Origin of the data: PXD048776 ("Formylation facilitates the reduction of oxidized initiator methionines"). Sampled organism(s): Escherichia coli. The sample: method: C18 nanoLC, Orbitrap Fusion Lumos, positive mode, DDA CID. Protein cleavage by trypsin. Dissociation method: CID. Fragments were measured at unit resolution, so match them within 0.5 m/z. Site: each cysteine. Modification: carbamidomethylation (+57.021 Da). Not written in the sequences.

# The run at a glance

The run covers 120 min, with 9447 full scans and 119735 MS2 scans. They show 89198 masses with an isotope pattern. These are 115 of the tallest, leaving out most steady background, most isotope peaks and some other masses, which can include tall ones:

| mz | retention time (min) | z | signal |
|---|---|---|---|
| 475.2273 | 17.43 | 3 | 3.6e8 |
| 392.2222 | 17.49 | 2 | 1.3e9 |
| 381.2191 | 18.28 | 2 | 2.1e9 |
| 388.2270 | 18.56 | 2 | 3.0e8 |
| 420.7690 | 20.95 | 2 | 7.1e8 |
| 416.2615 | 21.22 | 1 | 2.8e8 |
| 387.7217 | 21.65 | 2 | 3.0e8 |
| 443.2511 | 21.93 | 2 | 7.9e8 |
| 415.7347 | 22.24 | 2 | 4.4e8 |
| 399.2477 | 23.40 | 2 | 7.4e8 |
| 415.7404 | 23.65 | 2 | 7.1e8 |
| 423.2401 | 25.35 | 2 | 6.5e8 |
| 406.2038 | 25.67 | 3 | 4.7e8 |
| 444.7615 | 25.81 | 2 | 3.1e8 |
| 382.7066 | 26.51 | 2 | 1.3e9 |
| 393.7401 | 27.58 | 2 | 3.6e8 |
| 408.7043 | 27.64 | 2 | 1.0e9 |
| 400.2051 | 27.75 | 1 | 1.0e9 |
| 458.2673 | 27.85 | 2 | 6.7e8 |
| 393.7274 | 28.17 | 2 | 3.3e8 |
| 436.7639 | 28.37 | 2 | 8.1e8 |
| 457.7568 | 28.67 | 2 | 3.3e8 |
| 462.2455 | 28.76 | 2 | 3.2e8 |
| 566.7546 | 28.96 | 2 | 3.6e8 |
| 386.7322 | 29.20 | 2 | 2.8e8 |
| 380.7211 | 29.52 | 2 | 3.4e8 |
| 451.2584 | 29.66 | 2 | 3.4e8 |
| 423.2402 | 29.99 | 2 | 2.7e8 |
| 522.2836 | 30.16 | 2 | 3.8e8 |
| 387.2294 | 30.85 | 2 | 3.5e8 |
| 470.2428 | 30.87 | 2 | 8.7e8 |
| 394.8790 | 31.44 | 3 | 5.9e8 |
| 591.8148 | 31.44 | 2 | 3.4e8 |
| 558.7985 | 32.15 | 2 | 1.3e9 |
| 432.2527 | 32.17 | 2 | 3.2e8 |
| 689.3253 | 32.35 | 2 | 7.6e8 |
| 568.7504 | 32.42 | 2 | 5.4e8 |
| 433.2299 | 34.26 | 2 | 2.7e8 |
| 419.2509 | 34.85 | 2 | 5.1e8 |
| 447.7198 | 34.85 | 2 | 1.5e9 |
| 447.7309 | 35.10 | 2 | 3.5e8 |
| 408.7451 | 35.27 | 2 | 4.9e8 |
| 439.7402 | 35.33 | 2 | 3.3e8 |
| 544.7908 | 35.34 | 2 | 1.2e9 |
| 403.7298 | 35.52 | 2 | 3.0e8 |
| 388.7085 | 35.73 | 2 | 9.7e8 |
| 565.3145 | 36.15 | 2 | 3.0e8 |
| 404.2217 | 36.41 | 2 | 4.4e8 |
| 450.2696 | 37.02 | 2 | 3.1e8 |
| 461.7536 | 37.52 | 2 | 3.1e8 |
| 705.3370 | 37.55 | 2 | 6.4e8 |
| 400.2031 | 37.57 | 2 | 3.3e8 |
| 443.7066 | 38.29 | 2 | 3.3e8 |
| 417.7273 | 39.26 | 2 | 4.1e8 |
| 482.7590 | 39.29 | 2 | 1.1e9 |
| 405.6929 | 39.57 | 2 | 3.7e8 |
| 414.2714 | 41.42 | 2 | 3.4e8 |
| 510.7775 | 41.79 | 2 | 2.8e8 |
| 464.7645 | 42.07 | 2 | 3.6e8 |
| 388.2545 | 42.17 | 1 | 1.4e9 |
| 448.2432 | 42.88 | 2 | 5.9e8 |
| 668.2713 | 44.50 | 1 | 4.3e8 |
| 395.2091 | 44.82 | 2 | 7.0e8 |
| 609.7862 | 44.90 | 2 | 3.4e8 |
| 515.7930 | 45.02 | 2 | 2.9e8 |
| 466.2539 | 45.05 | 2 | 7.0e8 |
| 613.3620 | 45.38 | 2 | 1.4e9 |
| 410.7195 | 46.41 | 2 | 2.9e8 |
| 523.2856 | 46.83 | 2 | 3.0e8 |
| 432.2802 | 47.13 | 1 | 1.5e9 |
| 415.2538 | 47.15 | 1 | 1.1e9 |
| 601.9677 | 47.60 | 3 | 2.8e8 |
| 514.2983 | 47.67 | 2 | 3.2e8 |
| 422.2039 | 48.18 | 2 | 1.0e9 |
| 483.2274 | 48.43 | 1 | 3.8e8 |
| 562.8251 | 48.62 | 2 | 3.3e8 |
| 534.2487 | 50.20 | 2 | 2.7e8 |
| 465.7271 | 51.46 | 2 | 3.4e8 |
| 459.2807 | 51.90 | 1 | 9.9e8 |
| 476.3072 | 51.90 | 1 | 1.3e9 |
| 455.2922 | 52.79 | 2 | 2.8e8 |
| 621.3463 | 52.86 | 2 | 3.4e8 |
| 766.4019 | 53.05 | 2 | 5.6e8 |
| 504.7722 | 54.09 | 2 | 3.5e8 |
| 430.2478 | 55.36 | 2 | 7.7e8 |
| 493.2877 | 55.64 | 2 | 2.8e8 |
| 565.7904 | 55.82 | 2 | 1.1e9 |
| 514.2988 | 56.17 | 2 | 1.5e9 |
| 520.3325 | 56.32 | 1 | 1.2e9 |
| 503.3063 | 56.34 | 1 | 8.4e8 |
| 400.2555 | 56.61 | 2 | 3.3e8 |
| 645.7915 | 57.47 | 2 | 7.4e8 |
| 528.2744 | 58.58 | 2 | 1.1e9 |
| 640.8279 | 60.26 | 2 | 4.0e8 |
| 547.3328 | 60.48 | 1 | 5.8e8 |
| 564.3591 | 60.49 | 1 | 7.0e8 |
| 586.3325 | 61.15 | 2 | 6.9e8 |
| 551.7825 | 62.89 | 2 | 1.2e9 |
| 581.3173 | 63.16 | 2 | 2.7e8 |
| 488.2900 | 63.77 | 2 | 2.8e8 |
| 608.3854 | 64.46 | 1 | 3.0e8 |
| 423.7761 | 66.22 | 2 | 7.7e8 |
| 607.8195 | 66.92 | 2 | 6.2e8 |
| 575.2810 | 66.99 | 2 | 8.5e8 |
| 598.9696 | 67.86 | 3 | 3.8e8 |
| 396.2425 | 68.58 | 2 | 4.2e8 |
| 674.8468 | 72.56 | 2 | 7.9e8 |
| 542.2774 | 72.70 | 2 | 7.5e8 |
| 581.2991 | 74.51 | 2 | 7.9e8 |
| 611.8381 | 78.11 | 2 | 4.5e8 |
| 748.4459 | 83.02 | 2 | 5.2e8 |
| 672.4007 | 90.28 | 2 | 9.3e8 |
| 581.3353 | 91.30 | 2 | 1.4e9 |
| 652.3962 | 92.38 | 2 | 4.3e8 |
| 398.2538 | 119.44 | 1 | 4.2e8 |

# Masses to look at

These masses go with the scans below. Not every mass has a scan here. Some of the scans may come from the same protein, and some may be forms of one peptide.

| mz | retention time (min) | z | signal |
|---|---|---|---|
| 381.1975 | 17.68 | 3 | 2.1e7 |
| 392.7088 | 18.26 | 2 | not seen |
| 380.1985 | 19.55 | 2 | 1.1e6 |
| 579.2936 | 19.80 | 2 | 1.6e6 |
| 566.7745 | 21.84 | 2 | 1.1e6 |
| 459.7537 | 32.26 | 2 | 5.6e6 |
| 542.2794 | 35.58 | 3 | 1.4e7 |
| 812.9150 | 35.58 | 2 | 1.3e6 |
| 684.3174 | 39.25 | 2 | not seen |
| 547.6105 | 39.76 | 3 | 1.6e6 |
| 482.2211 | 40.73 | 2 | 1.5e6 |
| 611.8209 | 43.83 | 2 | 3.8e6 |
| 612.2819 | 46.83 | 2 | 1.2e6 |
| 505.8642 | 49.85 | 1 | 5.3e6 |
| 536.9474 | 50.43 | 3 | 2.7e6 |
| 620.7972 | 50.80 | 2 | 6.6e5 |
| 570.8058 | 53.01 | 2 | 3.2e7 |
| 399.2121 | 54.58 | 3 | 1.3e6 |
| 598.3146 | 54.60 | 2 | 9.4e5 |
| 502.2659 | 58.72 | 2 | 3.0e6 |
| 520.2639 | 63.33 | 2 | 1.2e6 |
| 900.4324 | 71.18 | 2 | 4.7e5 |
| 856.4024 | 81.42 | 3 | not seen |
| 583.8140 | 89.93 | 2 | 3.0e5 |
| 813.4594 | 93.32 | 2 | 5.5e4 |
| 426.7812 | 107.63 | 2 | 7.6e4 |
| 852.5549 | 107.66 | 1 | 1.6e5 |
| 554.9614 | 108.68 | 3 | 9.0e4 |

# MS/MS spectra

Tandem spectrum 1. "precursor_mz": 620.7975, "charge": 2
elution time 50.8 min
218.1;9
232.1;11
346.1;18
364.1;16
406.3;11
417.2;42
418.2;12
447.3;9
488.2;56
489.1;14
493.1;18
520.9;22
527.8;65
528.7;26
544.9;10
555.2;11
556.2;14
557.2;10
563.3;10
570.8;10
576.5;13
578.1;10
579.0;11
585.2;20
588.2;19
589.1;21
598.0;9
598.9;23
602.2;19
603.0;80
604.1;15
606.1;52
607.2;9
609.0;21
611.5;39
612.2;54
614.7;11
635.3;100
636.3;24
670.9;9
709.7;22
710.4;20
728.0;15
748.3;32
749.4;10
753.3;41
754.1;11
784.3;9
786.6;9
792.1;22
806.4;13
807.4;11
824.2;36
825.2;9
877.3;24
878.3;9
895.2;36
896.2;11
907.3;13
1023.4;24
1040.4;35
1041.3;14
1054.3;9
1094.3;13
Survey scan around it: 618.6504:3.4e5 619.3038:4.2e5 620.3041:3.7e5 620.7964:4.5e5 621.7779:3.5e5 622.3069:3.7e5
Identified fragments: 218.1 y2 +AK; 346.1 y3 +Q; 417.2 y4 +A; 488.2 y5 +A; 635.3 y6 +F; 748.3 y7 +L; 877.3 y8 +E; 1040.4 y9 +M(+31.99); 520.9 y9²⁺; 585.2 y10²⁺ +E; 364.1 b3 +AEM(+31.99); 493.1 b4 +E; 606.1 b5 +L; 753.3 b6 +F; 824.2 b7 +A; 895.2 b8 +A; 1023.4 b9 +Q; 1094.3 b10 +A; 588.2 b5-H2O; 578.1 a5; 611.5 parent-H2O²⁺; 418.2 y4 isotope; 489.1 y5 isotope; 607.2 b5 isotope; 636.3 y6 isotope; 749.4 y7 isotope; 754.1 b6 isotope; 825.2 b7 isotope; 878.3 y8 isotope; 896.2 b8 isotope; 1041.3 y9 isotope
Suggested sequence: AEM(+31.99)ELFAAQAK
Match confidence: 0.90
Alternative assignments: none in contention

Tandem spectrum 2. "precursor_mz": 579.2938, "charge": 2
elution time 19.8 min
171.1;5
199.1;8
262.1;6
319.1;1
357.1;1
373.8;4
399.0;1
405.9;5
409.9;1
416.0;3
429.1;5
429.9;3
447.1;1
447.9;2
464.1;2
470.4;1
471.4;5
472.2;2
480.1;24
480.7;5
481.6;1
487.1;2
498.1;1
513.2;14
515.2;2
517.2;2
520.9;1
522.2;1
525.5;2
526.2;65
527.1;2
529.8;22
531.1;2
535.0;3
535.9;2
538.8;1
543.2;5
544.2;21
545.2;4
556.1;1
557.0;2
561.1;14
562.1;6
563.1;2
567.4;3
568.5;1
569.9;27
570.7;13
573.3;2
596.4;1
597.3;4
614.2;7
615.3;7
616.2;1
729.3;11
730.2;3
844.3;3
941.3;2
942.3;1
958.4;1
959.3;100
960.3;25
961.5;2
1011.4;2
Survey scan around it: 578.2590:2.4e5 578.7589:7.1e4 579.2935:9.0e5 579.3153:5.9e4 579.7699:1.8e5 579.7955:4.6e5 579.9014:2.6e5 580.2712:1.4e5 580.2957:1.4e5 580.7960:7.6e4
Identified fragments: 319.1 y3 +TAK; 544.2 y5 +PQ; 729.3 y7 +NA; 844.3 y8 +D; 959.3 y9 +N(+0.98); 480.1 y9²⁺; 529.8 y10²⁺ +V; 199.1 b2 +VV; 429.1 b4 +N(+0.98)D; 543.2 b5 +N; 614.2 b6 +A; 1011.4 b10; 941.3 y9-H2O; 171.1 a2; 515.2 a5; 526.2 b5-NH3 or y5-H2O; 569.9 parent-H2O²⁺; 545.2 y5 isotope; 730.2 y7 isotope; 960.3 y9 isotope
Suggested sequence: VVN(+0.98)DNAPQTAK
Match confidence: 0.95
Alternative assignments: none in contention

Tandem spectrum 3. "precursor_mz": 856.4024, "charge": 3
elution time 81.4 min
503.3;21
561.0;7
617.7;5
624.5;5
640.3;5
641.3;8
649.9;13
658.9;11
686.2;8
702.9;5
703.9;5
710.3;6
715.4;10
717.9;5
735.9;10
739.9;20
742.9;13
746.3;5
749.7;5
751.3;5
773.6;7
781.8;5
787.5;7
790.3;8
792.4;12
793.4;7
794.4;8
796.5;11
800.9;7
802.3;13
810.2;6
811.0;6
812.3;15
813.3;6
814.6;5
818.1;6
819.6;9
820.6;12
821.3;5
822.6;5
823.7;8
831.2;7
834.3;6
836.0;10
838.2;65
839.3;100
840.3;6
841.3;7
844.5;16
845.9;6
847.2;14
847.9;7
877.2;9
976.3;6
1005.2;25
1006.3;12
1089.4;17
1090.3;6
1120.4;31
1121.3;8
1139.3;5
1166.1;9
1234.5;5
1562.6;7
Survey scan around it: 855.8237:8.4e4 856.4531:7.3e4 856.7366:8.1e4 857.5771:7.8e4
Identified fragments: 1005.2 y8; 503.3 y8²⁺; 1120.4 y9 +D; 739.9 y13²⁺; 796.5 y14²⁺ +I; 845.9 y15²⁺ +V; 1139.3 y21²⁺; 877.2 b9; 976.3 b10 +V; 1089.4 b11 +I; 624.5 b13²⁺ +GT; 1562.6 b16 +SLD; 781.8 b16²⁺; 1166.1 y22-H2O²⁺; 658.9 b14-H2O²⁺; 715.4 b15-H2O²⁺; 821.3 b17-H2O²⁺; 1006.3 y8 isotope; 1090.3 b11 isotope; 1121.3 y9 isotope
Suggested sequence: AFASDNATVVIGTSLDPDM(+15.99)NDELR
Match confidence: 0.90
Alternative assignments: none in contention

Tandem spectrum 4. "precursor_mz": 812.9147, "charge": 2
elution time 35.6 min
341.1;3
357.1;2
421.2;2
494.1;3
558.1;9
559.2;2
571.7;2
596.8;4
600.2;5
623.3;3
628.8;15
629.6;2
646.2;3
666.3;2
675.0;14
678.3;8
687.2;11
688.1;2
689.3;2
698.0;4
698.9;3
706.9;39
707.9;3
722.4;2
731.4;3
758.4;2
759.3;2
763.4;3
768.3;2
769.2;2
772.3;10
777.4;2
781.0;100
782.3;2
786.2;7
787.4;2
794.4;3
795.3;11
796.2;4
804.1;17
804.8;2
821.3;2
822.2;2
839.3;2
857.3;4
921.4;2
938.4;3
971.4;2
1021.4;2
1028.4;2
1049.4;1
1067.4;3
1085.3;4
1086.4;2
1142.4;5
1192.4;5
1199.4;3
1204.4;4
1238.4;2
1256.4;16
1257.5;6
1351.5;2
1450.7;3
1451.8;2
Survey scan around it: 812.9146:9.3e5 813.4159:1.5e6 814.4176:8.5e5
Identified fragments: 558.1 y4; 687.2 y5 +E; 786.2 y6 +V; 857.3 y7 +A; 1028.4 y9 +GN; 1085.3 y10 +G; 1142.4 y11 +G; 1199.4 y12 +G; 600.2 y12²⁺; 1256.4 y13 +G; 628.8 y13²⁺; 678.3 y14²⁺ +V; 706.9 y15²⁺ +G; 763.4 y16²⁺ +I; 938.4 b12; 1204.4 b14 +EH; 1351.5 b15 +M(+15.99); 1450.7 b16 +V; 769.2 y6-NH3; 1238.4 y13-H2O; 822.2 b11-NH3; 921.4 b12-NH3; 1049.4 b13-H2O; 341.1 a4; 804.1 parent-H2O²⁺; 559.2 y4 isotope; 688.1 y5 isotope; 787.4 y6 isotope; 1086.4 y10 isotope; 1257.5 y13 isotope; 1451.8 b16 isotope
Suggested sequence: VIGVGGGGGNAVEHM(+15.99)VR
Match confidence: 0.99
Alternative assignments: none in contention

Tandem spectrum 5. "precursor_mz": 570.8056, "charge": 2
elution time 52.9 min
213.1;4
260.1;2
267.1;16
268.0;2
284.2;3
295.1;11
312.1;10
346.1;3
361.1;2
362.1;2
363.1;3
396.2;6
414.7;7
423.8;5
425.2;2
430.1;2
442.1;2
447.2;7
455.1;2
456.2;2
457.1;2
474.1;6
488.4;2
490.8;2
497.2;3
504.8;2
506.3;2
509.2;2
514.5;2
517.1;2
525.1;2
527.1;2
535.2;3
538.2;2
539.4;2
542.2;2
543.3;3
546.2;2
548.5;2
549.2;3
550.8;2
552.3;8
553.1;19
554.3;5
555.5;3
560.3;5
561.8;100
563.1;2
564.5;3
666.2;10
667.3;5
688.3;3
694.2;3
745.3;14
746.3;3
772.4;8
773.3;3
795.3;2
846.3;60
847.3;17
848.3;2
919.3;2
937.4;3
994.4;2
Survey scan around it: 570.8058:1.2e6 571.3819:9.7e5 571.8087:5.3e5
Identified fragments: 346.1 y4; 447.2 y5 +T; 560.3 y6 +I; 688.3 y7 +Q; 745.3 y8 +G; 846.3 y9 +T; 423.8 y9²⁺; 497.2 y10²⁺ +F; 295.1 b2 +FF; 396.2 b3 +T; 694.2 b6 +GQI; 795.3 b7 +T; 937.4 b9 +AA; 543.3 y6-NH3; 267.1 a2; 553.1 a5; 666.2 a6; 561.8 parent-H2O²⁺; 746.3 y8 isotope; 847.3 y9 isotope
Suggested sequence: FFTGQITAAGK
Match confidence: 0.99
Alternative assignments: none in contention

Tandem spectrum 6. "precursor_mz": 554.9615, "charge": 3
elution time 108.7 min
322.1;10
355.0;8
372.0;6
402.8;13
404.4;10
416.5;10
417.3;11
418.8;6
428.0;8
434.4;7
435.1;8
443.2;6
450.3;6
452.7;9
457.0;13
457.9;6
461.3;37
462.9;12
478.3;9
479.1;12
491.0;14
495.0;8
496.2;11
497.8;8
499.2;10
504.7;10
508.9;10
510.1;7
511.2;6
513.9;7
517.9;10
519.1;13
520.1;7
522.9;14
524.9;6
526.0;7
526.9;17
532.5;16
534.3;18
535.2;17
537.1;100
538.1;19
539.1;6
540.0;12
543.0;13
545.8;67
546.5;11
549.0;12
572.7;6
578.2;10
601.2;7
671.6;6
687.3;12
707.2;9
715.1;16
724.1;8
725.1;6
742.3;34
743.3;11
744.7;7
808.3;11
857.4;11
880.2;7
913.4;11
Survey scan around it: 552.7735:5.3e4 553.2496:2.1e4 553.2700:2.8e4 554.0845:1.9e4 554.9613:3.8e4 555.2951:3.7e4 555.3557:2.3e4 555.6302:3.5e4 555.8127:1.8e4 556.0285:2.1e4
Identified fragments: 322.1 y2 +FR; 450.3 y3 +Q; 578.2 y4 +Q; 707.2 y5 +E; 808.3 y6 +T; 461.3 y7²⁺ +L; 517.9 y8²⁺ +I; 724.1 y12²⁺; 742.3 b7; 372.0 b7²⁺; 479.1 b9²⁺ +LT; 671.6 b12²⁺ +EQQ; 549.0 parent-H2O³⁺; 743.3 b7 isotope
Suggested sequence: TDDILAILTEQQFR
Match confidence: 0.99
Alternative assignments: none in contention

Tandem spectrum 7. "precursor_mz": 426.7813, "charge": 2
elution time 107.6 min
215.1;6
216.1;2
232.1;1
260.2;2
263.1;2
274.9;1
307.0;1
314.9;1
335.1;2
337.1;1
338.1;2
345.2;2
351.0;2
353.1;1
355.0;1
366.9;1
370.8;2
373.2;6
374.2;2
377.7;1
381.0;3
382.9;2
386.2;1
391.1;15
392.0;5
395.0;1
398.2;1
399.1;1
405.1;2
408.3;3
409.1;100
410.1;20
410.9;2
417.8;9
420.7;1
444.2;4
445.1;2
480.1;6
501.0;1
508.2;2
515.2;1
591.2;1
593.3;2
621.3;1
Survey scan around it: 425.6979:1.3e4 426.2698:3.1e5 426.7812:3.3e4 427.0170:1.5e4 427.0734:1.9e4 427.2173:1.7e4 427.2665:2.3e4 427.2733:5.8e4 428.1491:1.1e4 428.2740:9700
Identified fragments: 373.2 y3 +LIK; 444.2 y4 +A; 338.1 b3 +(-17.03)-QIL; 409.1 b4 +A; 480.1 b5 +A; 391.1 b4-H2O; 417.8 parent-H2O²⁺; 374.2 y3 isotope; 410.1 b4 isotope; 445.1 y4 isotope
Suggested sequence: (-17.03)-QILAALIK
Match confidence: 0.99
Alternative assignments: none in contention

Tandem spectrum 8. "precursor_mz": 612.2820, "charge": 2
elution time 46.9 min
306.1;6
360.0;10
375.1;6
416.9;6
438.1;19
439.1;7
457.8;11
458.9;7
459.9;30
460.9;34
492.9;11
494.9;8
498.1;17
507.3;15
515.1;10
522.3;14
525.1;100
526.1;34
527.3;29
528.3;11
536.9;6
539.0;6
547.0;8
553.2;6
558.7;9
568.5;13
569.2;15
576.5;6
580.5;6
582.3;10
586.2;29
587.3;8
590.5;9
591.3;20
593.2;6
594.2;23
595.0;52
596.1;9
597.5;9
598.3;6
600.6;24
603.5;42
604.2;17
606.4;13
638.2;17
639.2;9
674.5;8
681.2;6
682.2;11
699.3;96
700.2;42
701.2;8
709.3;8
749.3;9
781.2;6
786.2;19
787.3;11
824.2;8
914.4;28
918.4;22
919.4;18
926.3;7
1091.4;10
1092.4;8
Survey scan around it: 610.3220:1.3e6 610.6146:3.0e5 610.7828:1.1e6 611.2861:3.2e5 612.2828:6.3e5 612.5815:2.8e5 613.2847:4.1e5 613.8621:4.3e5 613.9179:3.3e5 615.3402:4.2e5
Identified fragments: 438.1 y4; 525.1 y5 +S; 638.2 y6 +L; 709.3 y7 +A; 824.2 y8 +D; 515.1 b5; 586.2 b6 +A; 699.3 b7 +L; 786.2 b8 +S; 1091.4 b11 +SM(+15.99)A; 498.1 b5-NH3; 569.2 b6-NH3; 681.2 b7-H2O; 682.2 b7-NH3; 603.5 parent-H2O²⁺; 439.1 y4 isotope; 526.1 y5 isotope; 587.3 b6 isotope; 639.2 y6 isotope; 700.2 b7 isotope; 787.3 b8 isotope; 1092.4 b11 isotope
Suggested sequence: AQSLDALSSM(+15.99)AN
Match confidence: 0.99
Alternative assignments: none in contention

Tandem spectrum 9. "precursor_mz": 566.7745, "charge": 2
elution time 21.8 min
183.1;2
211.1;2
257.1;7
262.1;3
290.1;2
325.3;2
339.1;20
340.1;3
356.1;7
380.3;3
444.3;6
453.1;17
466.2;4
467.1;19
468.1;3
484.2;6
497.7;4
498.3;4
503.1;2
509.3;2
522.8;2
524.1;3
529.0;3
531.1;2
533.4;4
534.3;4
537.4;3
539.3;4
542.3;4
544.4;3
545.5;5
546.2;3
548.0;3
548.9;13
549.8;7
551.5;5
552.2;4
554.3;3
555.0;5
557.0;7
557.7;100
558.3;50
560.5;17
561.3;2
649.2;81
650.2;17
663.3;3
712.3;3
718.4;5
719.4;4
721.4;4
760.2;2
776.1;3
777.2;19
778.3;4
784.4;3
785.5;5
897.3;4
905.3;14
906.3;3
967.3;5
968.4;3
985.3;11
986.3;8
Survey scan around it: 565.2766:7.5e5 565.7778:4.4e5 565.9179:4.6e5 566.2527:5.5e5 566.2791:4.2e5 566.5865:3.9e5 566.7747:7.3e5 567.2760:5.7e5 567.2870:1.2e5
Identified fragments: 290.1 y2 +DR; 453.1 y3 +M(+31.99); 649.2 y5 +PV; 777.2 y6 +Q; 905.3 y7 +Q; 356.1 b3 +QVQ; 484.2 b4 +Q; 211.1 b2-NH3; 339.1 b3-NH3; 466.2 b4-H2O; 467.1 b4-NH3; 663.3 b6-NH3; 557.7 parent-H2O²⁺; 468.1 b4-NH3 isotope; 650.2 y5 isotope; 778.3 y6 isotope; 906.3 y7 isotope
Suggested sequence: QVQQPVM(+31.99)DR
Match confidence: 0.90
Alternative assignments: none in contention

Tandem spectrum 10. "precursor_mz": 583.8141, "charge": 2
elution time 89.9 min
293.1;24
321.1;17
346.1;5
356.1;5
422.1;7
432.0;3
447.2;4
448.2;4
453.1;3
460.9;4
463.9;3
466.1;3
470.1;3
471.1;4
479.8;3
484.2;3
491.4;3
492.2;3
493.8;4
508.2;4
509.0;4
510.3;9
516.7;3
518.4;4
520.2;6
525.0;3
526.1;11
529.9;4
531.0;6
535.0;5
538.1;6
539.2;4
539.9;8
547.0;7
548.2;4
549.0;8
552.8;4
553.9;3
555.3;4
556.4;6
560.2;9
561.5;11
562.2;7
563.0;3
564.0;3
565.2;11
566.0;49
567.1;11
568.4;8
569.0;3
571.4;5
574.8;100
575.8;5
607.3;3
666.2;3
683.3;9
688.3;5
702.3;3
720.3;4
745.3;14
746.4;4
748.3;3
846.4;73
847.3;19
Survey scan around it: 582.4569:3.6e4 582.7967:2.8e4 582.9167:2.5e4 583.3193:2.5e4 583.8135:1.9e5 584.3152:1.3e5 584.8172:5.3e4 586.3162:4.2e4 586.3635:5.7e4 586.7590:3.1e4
Against scan 5, this peptide measures about 26.02 Da heavier. The peaks in common include that scan's y4, y5, y6, y7, y8 and y9. Shifted by that mass: that scan's b2 to 321.1, b3 to 422.1, b6 to 720.3.
Identified fragments: 346.1 y4; 447.2 y5 +T; 560.2 y6 +I; 688.3 y7 +Q; 745.3 y8 +G; 846.4 y9 +T; 321.1 b2 +(+26.02)-FF; 422.1 b3 +T; 607.3 b5 +GQ; 720.3 b6 +I; 702.3 b6-H2O; 293.1 a2; 574.8 parent-H2O²⁺; 746.4 y8 isotope; 847.3 y9 isotope
Suggested sequence: (+26.02)-FFTGQITAAGK
Match confidence: 0.75
Alternative assignments: anything else (confidence 0.25)

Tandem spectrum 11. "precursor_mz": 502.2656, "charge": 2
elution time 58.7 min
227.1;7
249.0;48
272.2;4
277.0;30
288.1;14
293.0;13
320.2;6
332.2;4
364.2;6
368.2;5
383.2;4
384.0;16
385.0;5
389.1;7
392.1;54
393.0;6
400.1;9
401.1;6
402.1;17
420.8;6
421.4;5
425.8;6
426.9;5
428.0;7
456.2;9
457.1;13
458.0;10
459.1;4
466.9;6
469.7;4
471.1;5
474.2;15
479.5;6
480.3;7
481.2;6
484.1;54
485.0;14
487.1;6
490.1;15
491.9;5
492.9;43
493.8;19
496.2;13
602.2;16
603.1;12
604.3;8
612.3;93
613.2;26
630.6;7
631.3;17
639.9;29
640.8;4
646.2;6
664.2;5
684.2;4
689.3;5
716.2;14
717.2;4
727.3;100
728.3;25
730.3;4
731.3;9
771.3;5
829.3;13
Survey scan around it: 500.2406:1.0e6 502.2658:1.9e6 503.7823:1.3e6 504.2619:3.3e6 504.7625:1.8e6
Identified fragments: 288.1 y2 +LR; 716.2 b6; 829.3 b7 +L; 383.2 y3-H2O; 471.1 b4-NH3; 492.9 parent-H2O²⁺
Suggested sequence: (+42.01)-MLSNDILR
Match confidence: 0.95
Alternative assignments: none in contention

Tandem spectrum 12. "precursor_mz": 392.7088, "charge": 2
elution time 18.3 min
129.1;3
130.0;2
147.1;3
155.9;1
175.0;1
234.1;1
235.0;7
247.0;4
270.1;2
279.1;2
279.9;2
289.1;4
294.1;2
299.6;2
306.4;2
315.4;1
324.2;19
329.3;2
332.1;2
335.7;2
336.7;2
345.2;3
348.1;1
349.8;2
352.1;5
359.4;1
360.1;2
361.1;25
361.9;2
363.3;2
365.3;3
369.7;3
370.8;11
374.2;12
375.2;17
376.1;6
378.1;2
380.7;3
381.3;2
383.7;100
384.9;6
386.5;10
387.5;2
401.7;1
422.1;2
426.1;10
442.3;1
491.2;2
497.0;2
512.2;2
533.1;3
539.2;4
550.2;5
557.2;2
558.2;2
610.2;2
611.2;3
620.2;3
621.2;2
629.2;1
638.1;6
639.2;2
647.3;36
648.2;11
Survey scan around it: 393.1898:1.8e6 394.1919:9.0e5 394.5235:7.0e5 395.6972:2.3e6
Identified fragments: 147.1 y1 +K; 550.2 y5; 647.3 y6 +P; 324.2 y6²⁺; 235.0 b2 +HP; 491.2 b5 +QGA; 638.1 b6 +F; 129.1 y1-H2O; 345.2 b3-H2O; 620.2 b6-H2O; 383.7 parent-H2O²⁺; 639.2 b6 isotope; 648.2 y6 isotope
Suggested sequence: HPQGAFK
Match confidence: 0.99
Alternative assignments: none in contention

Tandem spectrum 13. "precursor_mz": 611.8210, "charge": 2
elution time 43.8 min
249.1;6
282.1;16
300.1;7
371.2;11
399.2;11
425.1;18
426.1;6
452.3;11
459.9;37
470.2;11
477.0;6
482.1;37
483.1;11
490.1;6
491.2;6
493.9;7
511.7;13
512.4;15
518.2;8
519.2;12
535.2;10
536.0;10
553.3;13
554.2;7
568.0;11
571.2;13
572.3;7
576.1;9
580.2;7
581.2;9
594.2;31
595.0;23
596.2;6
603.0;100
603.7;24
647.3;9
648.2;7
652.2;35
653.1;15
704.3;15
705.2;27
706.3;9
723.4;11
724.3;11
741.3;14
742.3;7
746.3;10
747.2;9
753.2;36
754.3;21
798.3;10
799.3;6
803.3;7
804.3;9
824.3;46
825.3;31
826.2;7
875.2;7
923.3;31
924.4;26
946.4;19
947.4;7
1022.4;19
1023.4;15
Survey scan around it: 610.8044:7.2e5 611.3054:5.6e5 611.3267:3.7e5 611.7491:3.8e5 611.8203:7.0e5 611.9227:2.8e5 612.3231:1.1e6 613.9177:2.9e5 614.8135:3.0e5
Identified fragments: 425.1 y3 +M(+31.99)DK; 482.1 y4 +G; 652.2 y6 +GI; 753.2 y7 +T; 824.3 y8 +A; 923.3 y9 +V; 1022.4 y10 +V; 511.7 y10²⁺; 300.1 b3 +VTV; 399.2 b4 +V; 470.2 b5 +A; 571.2 b6 +T; 741.3 b8 +GI; 798.3 b9 +G; 282.1 b3-H2O; 723.4 b8-H2O; 371.2 a4; 553.3 b6-H2O or y11-H2O²⁺; 603.0 parent-H2O²⁺; 426.1 y3 isotope; 483.1 y4 isotope; 653.1 y6 isotope; 742.3 b8 isotope; 754.3 y7 isotope; 799.3 b9 isotope; 825.3 y8 isotope; 1023.4 y10 isotope
Suggested sequence: VTVVATGIGM(+31.99)DK
Match confidence: 0.90
Alternative assignments: none in contention

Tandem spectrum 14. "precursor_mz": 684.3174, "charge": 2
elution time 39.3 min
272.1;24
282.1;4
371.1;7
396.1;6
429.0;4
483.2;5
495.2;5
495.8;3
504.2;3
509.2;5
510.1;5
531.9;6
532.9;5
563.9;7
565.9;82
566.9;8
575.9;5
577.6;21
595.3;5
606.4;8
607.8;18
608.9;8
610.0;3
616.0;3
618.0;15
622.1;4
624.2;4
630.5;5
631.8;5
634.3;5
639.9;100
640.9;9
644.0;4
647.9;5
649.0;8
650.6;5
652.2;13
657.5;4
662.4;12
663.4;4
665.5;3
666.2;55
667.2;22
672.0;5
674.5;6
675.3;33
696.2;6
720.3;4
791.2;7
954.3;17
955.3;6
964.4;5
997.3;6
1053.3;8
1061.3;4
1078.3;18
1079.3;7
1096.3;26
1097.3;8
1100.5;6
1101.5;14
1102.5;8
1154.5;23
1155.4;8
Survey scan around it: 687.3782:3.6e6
Identified fragments: 272.1 y2 +PR; 371.1 y3 +V; 720.3 y6 +M(+15.99)DS; 791.2 y7 +A; 954.3 y8 +M(+31.99); 1053.3 y9 +V; 1154.5 y10 +T; 577.6 y10²⁺; 997.3 b9; 1096.3 b10 +V; 1078.3 b10-H2O; 675.3 parent-H2O²⁺; 955.3 y8 isotope; 1097.3 b10 isotope; 1155.4 y10 isotope
Suggested sequence: NVTVM(+31.99)AM(+15.99)DSVPR
Match confidence: 0.90
Alternative assignments: none in contention

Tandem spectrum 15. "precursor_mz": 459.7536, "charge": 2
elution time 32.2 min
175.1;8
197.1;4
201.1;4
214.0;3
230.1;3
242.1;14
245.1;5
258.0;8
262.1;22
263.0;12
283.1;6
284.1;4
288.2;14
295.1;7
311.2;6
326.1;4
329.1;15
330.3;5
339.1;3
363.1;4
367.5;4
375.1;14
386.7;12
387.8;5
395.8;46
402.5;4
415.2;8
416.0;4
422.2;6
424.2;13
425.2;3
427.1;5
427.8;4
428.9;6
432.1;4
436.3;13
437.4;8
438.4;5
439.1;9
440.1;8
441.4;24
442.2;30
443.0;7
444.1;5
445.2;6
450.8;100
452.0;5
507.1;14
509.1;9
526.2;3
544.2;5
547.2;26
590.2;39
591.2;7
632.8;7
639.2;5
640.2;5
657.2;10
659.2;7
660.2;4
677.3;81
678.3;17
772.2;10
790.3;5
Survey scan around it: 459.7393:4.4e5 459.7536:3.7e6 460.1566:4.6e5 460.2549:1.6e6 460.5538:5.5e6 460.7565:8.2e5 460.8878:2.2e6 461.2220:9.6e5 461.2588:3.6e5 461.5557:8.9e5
Identified fragments: 175.1 y1 +R; 262.1 y2 +S; 375.1 y3 +L; 590.2 y5 +QS; 677.3 y6 +S; 790.3 y7 +L; 395.8 y7²⁺; 424.2 y8²⁺ +G; 242.1 b3 +AGL; 329.1 b4 +S; 544.2 b6 +QS; 657.2 b7 +L; 245.1 y2-NH3; 445.2 y4-NH3; 659.2 y6-H2O; 311.2 b4-H2O; 439.1 b5-H2O; 526.2 b6-H2O; 639.2 b7-H2O; 640.2 b7-NH3; 214.0 a3; 450.8 parent-H2O²⁺; 591.2 y5 isotope; 678.3 y6 isotope
Suggested sequence: AGLSQSLSR
Match confidence: 0.99
Alternative assignments: none in contention

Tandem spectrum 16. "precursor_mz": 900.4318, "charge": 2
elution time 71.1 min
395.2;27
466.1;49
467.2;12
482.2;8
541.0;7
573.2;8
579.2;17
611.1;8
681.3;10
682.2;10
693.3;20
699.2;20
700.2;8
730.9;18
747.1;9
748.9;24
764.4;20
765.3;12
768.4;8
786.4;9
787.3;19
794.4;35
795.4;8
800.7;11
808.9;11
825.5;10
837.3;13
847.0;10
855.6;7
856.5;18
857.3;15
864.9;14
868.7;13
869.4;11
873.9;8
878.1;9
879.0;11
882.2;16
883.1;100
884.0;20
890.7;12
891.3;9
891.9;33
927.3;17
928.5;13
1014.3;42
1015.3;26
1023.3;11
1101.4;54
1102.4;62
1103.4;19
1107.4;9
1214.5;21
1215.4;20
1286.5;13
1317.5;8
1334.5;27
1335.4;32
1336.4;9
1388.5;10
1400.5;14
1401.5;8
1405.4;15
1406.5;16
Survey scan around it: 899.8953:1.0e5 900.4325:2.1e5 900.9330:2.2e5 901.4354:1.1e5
Against scan 8, this peptide measures about 576.30 Da heavier. Shared peaks include scan 8's b7 and b8. Moved by the same mass: that scan's y4 to 1014.3 (y9 here), y5 to 1101.4 (y10 here), y6 to 1214.5 (y11 here), y8 to 1400.5 (y13 here).
Identified fragments: 395.2 y3 +GYR; 466.1 y4 +A; 579.2 y5 +I; 693.3 y6 +N; 764.4 y7 +A; 927.3 y8 +M(+31.99); 1014.3 y9 +S; 1101.4 y10 +S; 1214.5 y11 +L; 1400.5 y13 +DA; 864.9 y16²⁺ +QSL; 699.2 b7; 786.4 b8 +S; 1107.4 b11 +SM(+31.99)A; 1334.5 b13 +NI; 1405.4 b14 +A; 681.3 b7-H2O; 682.2 b7-NH3; 1317.5 b13-NH3; 1388.5 b14-NH3; 891.3 parent-H2O²⁺; 467.2 y4 isotope; 700.2 b7 isotope; 765.3 y7 isotope; 928.5 y8 isotope; 1015.3 y9 isotope; 1215.4 y11 isotope; 1401.5 y13 isotope; 1406.5 b14 isotope
Suggested sequence: AQSLDALSSM(+31.99)ANIAGYR
Match confidence: 0.90
Alternative assignments: none in contention

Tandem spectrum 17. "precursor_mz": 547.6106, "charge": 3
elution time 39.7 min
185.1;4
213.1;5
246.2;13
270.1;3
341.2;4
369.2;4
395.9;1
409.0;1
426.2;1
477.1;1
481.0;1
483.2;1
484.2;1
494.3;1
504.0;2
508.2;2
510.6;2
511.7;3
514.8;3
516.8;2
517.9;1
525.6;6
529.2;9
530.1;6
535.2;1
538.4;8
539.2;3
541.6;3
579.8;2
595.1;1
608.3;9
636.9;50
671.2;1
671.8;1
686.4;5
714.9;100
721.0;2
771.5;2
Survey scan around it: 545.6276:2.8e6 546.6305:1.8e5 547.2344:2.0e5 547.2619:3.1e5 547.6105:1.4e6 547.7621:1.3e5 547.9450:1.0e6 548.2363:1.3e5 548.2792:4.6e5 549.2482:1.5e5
Identified fragments: 608.3 y12²⁺; 636.9 y13²⁺ +G; 714.9 y15²⁺ +GV; 213.1 b2 +VI; 270.1 b3 +G; 369.2 b4 +V; 341.2 a4; 541.6 parent-H2O³⁺
Suggested sequence: VIGVGGGGGNAVEH(+15.99)M(+15.99)VR
Match confidence: 0.30
Alternative assignments: anything else (confidence 0.70)

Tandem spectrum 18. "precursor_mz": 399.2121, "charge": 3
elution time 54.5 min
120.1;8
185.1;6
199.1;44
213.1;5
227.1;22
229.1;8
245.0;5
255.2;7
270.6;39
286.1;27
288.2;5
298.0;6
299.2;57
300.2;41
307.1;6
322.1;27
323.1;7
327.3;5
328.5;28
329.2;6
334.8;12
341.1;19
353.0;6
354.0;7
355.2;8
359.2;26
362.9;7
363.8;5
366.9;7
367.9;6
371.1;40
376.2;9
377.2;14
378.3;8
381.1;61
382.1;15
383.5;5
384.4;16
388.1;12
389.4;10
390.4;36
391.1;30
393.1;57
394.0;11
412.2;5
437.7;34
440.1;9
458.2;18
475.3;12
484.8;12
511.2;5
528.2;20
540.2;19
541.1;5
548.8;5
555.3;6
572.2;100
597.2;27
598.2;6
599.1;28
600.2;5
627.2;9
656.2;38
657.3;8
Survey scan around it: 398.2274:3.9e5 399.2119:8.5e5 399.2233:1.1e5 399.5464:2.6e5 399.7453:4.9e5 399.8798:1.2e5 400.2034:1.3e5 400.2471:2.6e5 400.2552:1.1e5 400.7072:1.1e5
Identified fragments: 322.1 y2 +FR; 393.1 y3 +A; 540.2 y4 +F; 270.6 y4²⁺; 597.2 y5 +G; 299.2 y5²⁺; 334.8 y6²⁺ +A; 528.2 b4; 599.1 b5 +A; 656.2 b6 +G; 328.5 b6²⁺; 437.7 b8²⁺ +FA; 381.1 b3-H2O; 371.1 a3; 120.1 imm. F; 394.0 y3 isotope; 541.1 y4 isotope; 598.2 y5 isotope; 600.2 b5 isotope; 657.3 b6 isotope
Suggested sequence: RLEEAGFAFR
Match confidence: 0.99
Alternative assignments: none in contention

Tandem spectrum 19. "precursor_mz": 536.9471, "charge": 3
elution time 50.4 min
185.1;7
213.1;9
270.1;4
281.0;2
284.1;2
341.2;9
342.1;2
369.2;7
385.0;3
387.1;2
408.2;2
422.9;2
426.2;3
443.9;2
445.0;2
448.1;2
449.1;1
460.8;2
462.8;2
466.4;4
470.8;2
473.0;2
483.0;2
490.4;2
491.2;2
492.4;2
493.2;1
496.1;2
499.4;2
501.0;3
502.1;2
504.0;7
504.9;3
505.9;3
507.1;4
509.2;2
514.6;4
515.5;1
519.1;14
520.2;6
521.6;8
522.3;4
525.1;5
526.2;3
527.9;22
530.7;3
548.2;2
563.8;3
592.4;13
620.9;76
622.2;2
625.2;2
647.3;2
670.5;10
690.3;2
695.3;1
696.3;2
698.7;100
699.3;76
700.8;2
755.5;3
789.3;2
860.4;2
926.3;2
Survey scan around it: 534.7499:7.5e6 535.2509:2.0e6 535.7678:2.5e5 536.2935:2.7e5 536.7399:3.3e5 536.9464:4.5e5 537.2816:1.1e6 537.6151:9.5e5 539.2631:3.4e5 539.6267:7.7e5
Against scan 4, the neutral mass is about 16.00 Da lighter. Moved by the same mass, divided by the ion's charge: scan 4's y12²⁺ to 592.4, y13²⁺ to 620.9, y14²⁺ to 670.5, y15²⁺ to 698.7, y16²⁺ to 755.5.
Identified fragments: 563.8 y11²⁺; 592.4 y12²⁺ +G; 620.9 y13²⁺ +G; 670.5 y14²⁺ +V; 698.7 y15²⁺ +G; 755.5 y16²⁺ +I; 213.1 b2 +VI; 270.1 b3 +G; 369.2 b4 +V; 426.2 b5 +G; 522.3 b7-H2O; 341.2 a4
Suggested sequence: VIGVGGGGGNAVEHMVR
Match confidence: 0.90
Alternative assignments: none in contention

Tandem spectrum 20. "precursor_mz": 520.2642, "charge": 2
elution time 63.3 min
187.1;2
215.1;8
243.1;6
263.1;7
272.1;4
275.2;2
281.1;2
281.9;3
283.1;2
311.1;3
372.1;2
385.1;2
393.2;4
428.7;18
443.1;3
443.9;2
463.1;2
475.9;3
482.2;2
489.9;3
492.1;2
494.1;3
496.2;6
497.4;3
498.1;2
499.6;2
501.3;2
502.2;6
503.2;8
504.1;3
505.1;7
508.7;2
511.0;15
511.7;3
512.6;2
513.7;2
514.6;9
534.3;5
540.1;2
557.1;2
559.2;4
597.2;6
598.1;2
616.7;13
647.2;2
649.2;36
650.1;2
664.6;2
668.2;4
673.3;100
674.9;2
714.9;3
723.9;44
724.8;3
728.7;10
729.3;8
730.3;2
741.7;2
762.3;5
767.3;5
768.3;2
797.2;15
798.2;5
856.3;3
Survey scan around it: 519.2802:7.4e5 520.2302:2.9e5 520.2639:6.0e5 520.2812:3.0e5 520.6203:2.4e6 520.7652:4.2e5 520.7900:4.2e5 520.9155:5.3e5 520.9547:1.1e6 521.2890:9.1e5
Relative to scan 18, this peptide measures about 156.10 Da lighter. The peaks in common include scan 18's y3 and y5. Shifted by that mass: scan 18's b5 to 443.1 (b4 here).
Identified fragments: 393.2 y3 +AFR; 597.2 y5 +GF; 668.2 y6 +A; 797.2 y7 +E; 243.1 b2 +LE; 443.1 b4 +EA; 647.2 b6 +GF; 482.2 b5-H2O; 215.1 a2; 511.0 parent-H2O²⁺; 598.1 y5 isotope; 798.2 y7 isotope
Suggested sequence: LEEAGFAFR
Match confidence: 0.90
Alternative assignments: none in contention

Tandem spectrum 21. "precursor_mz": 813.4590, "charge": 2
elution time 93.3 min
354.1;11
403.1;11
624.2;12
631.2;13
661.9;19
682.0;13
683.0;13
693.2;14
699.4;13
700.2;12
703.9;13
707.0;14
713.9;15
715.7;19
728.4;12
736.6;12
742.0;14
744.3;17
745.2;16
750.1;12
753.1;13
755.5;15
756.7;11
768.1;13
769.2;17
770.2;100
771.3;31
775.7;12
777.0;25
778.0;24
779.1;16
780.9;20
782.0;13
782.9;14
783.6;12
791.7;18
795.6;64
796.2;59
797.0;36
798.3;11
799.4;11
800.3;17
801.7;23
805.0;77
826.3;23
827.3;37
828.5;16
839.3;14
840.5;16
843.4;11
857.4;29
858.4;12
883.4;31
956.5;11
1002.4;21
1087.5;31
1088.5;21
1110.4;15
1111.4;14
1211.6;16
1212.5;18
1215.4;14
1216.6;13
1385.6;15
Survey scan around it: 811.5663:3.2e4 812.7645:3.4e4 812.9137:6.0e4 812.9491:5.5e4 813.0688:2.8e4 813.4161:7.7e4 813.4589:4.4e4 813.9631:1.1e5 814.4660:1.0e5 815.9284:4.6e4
Identified fragments: 403.1 y4; 631.2 y6 +DL; 744.3 y7 +I; 843.4 y8 +V; 956.5 y9 +L; 1211.6 y12 +PSA; 770.2 y15²⁺ +IVD; 783.6 b8; 1110.4 b11 +VID
Suggested sequence: SIVDPSALVIDLGAQK
Match confidence: 0.65
Alternative assignments: anything else (confidence 0.35)

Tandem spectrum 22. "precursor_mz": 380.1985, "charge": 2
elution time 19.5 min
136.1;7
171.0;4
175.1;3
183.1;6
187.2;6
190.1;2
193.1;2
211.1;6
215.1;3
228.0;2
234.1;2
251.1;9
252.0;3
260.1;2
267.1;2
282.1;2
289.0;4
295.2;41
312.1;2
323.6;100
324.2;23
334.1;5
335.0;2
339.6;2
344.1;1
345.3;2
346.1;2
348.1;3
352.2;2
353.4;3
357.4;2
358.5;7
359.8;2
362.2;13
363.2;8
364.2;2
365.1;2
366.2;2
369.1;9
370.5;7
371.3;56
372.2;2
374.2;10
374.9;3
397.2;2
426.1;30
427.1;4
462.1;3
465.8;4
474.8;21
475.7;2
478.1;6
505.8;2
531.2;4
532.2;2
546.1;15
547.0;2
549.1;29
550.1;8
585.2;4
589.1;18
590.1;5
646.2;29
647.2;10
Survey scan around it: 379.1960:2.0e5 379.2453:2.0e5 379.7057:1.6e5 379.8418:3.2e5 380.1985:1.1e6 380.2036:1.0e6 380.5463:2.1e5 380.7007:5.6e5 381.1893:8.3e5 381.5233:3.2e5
Identified fragments: 175.1 y1 +R; 312.1 y2 +H; 369.1 y3 +G; 426.1 y4 +G; 589.1 y5 +Y; 295.2 y5²⁺; 646.2 y6 +G; 323.6 y6²⁺; 171.0 b2 +LG; 334.1 b3 +Y; 585.2 b6 +GGH; 371.3 parent-H2O²⁺; 136.1 imm. Y; 427.1 y4 isotope; 590.1 y5 isotope; 647.2 y6 isotope
Suggested sequence: LGYGGHR
Match confidence: 0.99
Alternative assignments: none in contention

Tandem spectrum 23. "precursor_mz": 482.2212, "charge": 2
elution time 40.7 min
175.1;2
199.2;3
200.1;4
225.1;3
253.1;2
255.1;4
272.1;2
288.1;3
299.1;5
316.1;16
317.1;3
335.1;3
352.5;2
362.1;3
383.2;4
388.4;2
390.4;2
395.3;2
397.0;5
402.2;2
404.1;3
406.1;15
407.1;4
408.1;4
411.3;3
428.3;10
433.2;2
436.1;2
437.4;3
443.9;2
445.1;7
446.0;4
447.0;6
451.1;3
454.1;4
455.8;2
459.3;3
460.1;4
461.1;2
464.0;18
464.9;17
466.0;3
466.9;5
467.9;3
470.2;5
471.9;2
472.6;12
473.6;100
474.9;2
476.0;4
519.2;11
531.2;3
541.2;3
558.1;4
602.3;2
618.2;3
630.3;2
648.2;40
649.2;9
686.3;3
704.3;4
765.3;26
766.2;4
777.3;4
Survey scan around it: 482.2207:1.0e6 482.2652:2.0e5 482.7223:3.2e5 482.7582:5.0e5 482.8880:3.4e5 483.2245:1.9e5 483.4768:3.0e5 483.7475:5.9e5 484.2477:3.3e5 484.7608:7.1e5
Identified fragments: 335.1 y2 +CR; 406.1 y3 +A; 519.2 y4 +I; 648.2 y5 +E; 777.3 y6 +E; 316.1 b2 +WE; 445.1 b3 +E; 558.1 b4 +I; 630.3 y5-H2O; 288.1 a2; 407.1 y3 isotope; 649.2 y5 isotope
Suggested sequence: WEEIACR
Match confidence: 0.99
Alternative assignments: none in contention

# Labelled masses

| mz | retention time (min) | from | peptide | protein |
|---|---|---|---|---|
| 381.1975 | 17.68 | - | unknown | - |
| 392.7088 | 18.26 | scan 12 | HPQGAFK | yqeC |
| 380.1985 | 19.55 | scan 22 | LGYGGHR | mrr |
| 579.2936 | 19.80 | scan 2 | VVN(+0.98)DNAPQTAK | ftsZ |
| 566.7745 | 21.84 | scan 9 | QVQQPVM(+31.99)DR | ftsZ |
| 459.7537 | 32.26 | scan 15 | AGLSQSLSR | mrr |
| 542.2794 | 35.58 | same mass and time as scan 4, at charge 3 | VIGVGGGGGNAVEHM(+15.99)VR | ftsZ |
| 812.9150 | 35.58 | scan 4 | VIGVGGGGGNAVEHM(+15.99)VR | ftsZ |
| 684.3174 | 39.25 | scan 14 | NVTVM(+31.99)AM(+15.99)DSVPR | pntA |
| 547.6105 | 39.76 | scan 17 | VIGVGGGGGNAVEH(+15.99)M(+15.99)VR (only a guess) | ftsZ, if the peptide is right |
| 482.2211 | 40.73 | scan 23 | WEEIACR | yfcH |
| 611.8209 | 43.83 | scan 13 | VTVVATGIGM(+31.99)DK | ftsZ |
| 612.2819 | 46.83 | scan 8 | AQSLDALSSM(+15.99)AN | pntA |
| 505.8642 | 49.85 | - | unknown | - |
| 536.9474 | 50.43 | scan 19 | VIGVGGGGGNAVEHMVR | ftsZ |
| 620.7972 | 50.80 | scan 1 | AEM(+31.99)ELFAAQAK | pntA |
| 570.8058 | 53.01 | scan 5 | FFTGQITAAGK | pntA |
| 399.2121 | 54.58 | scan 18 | RLEEAGFAFR | yfcH |
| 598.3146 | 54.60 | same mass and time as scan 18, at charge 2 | RLEEAGFAFR | yfcH |
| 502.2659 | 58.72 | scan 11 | (+42.01)-MLSNDILR | yehS |
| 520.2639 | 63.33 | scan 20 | LEEAGFAFR | yfcH |
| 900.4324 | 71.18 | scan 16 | AQSLDALSSM(+31.99)ANIAGYR | pntA |
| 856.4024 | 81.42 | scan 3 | AFASDNATVVIGTSLDPDM(+15.99)NDELR | ftsZ |
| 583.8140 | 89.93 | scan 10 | (+26.02)-FFTGQITAAGK (uncertain) | pntA, if the peptide is right |
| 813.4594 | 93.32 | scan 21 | SIVDPSALVIDLGAQK (uncertain) | yqeC, if the peptide is right |
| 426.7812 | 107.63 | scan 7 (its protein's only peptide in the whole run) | (-17.03)-QILAALIK | uxuR (rests on one peptide) |
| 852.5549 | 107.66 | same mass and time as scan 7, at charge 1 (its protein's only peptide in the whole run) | (-17.03)-QILAALIK | uxuR (rests on one peptide) |
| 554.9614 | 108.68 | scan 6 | TDDILAILTEQQFR | yehS |

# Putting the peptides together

- Scans 1, 5, 8, 14 and 16: 5 peptides of NAD(P) transhydrogenase subunit alpha (pntA, P07001). These scans cover residues 109-120, 124-140, 152-162 and 237-247 of its 510 residues. Scan 10 may belong here too.
- Scans 2, 3, 4, 9, 13 and 19: 5 peptides of Cell division protein FtsZ (ftsZ, P0A9A8). These scans cover residues 15-31, 284-319, 330-338 and 357-367 of its 383 residues. Scan 17 may belong here too.
- Scans 6 and 11: 2 peptides of Uncharacterized protein YehS (yehS, P33355). These scans cover residues 1-8 and 101-114 of its 156 residues.
- Scans 15 and 22: 2 peptides of Type IV methyl-directed restriction enzyme EcoKMrr (mrr, P24202). These scans cover residues 69-77 and 182-188 of its 304 residues.
- Scans 18, 20 and 23: 3 peptides of Epimerase family protein YfcH (yfcH, P77775). These scans cover residues 144-150 and 275-284 of its 297 residues.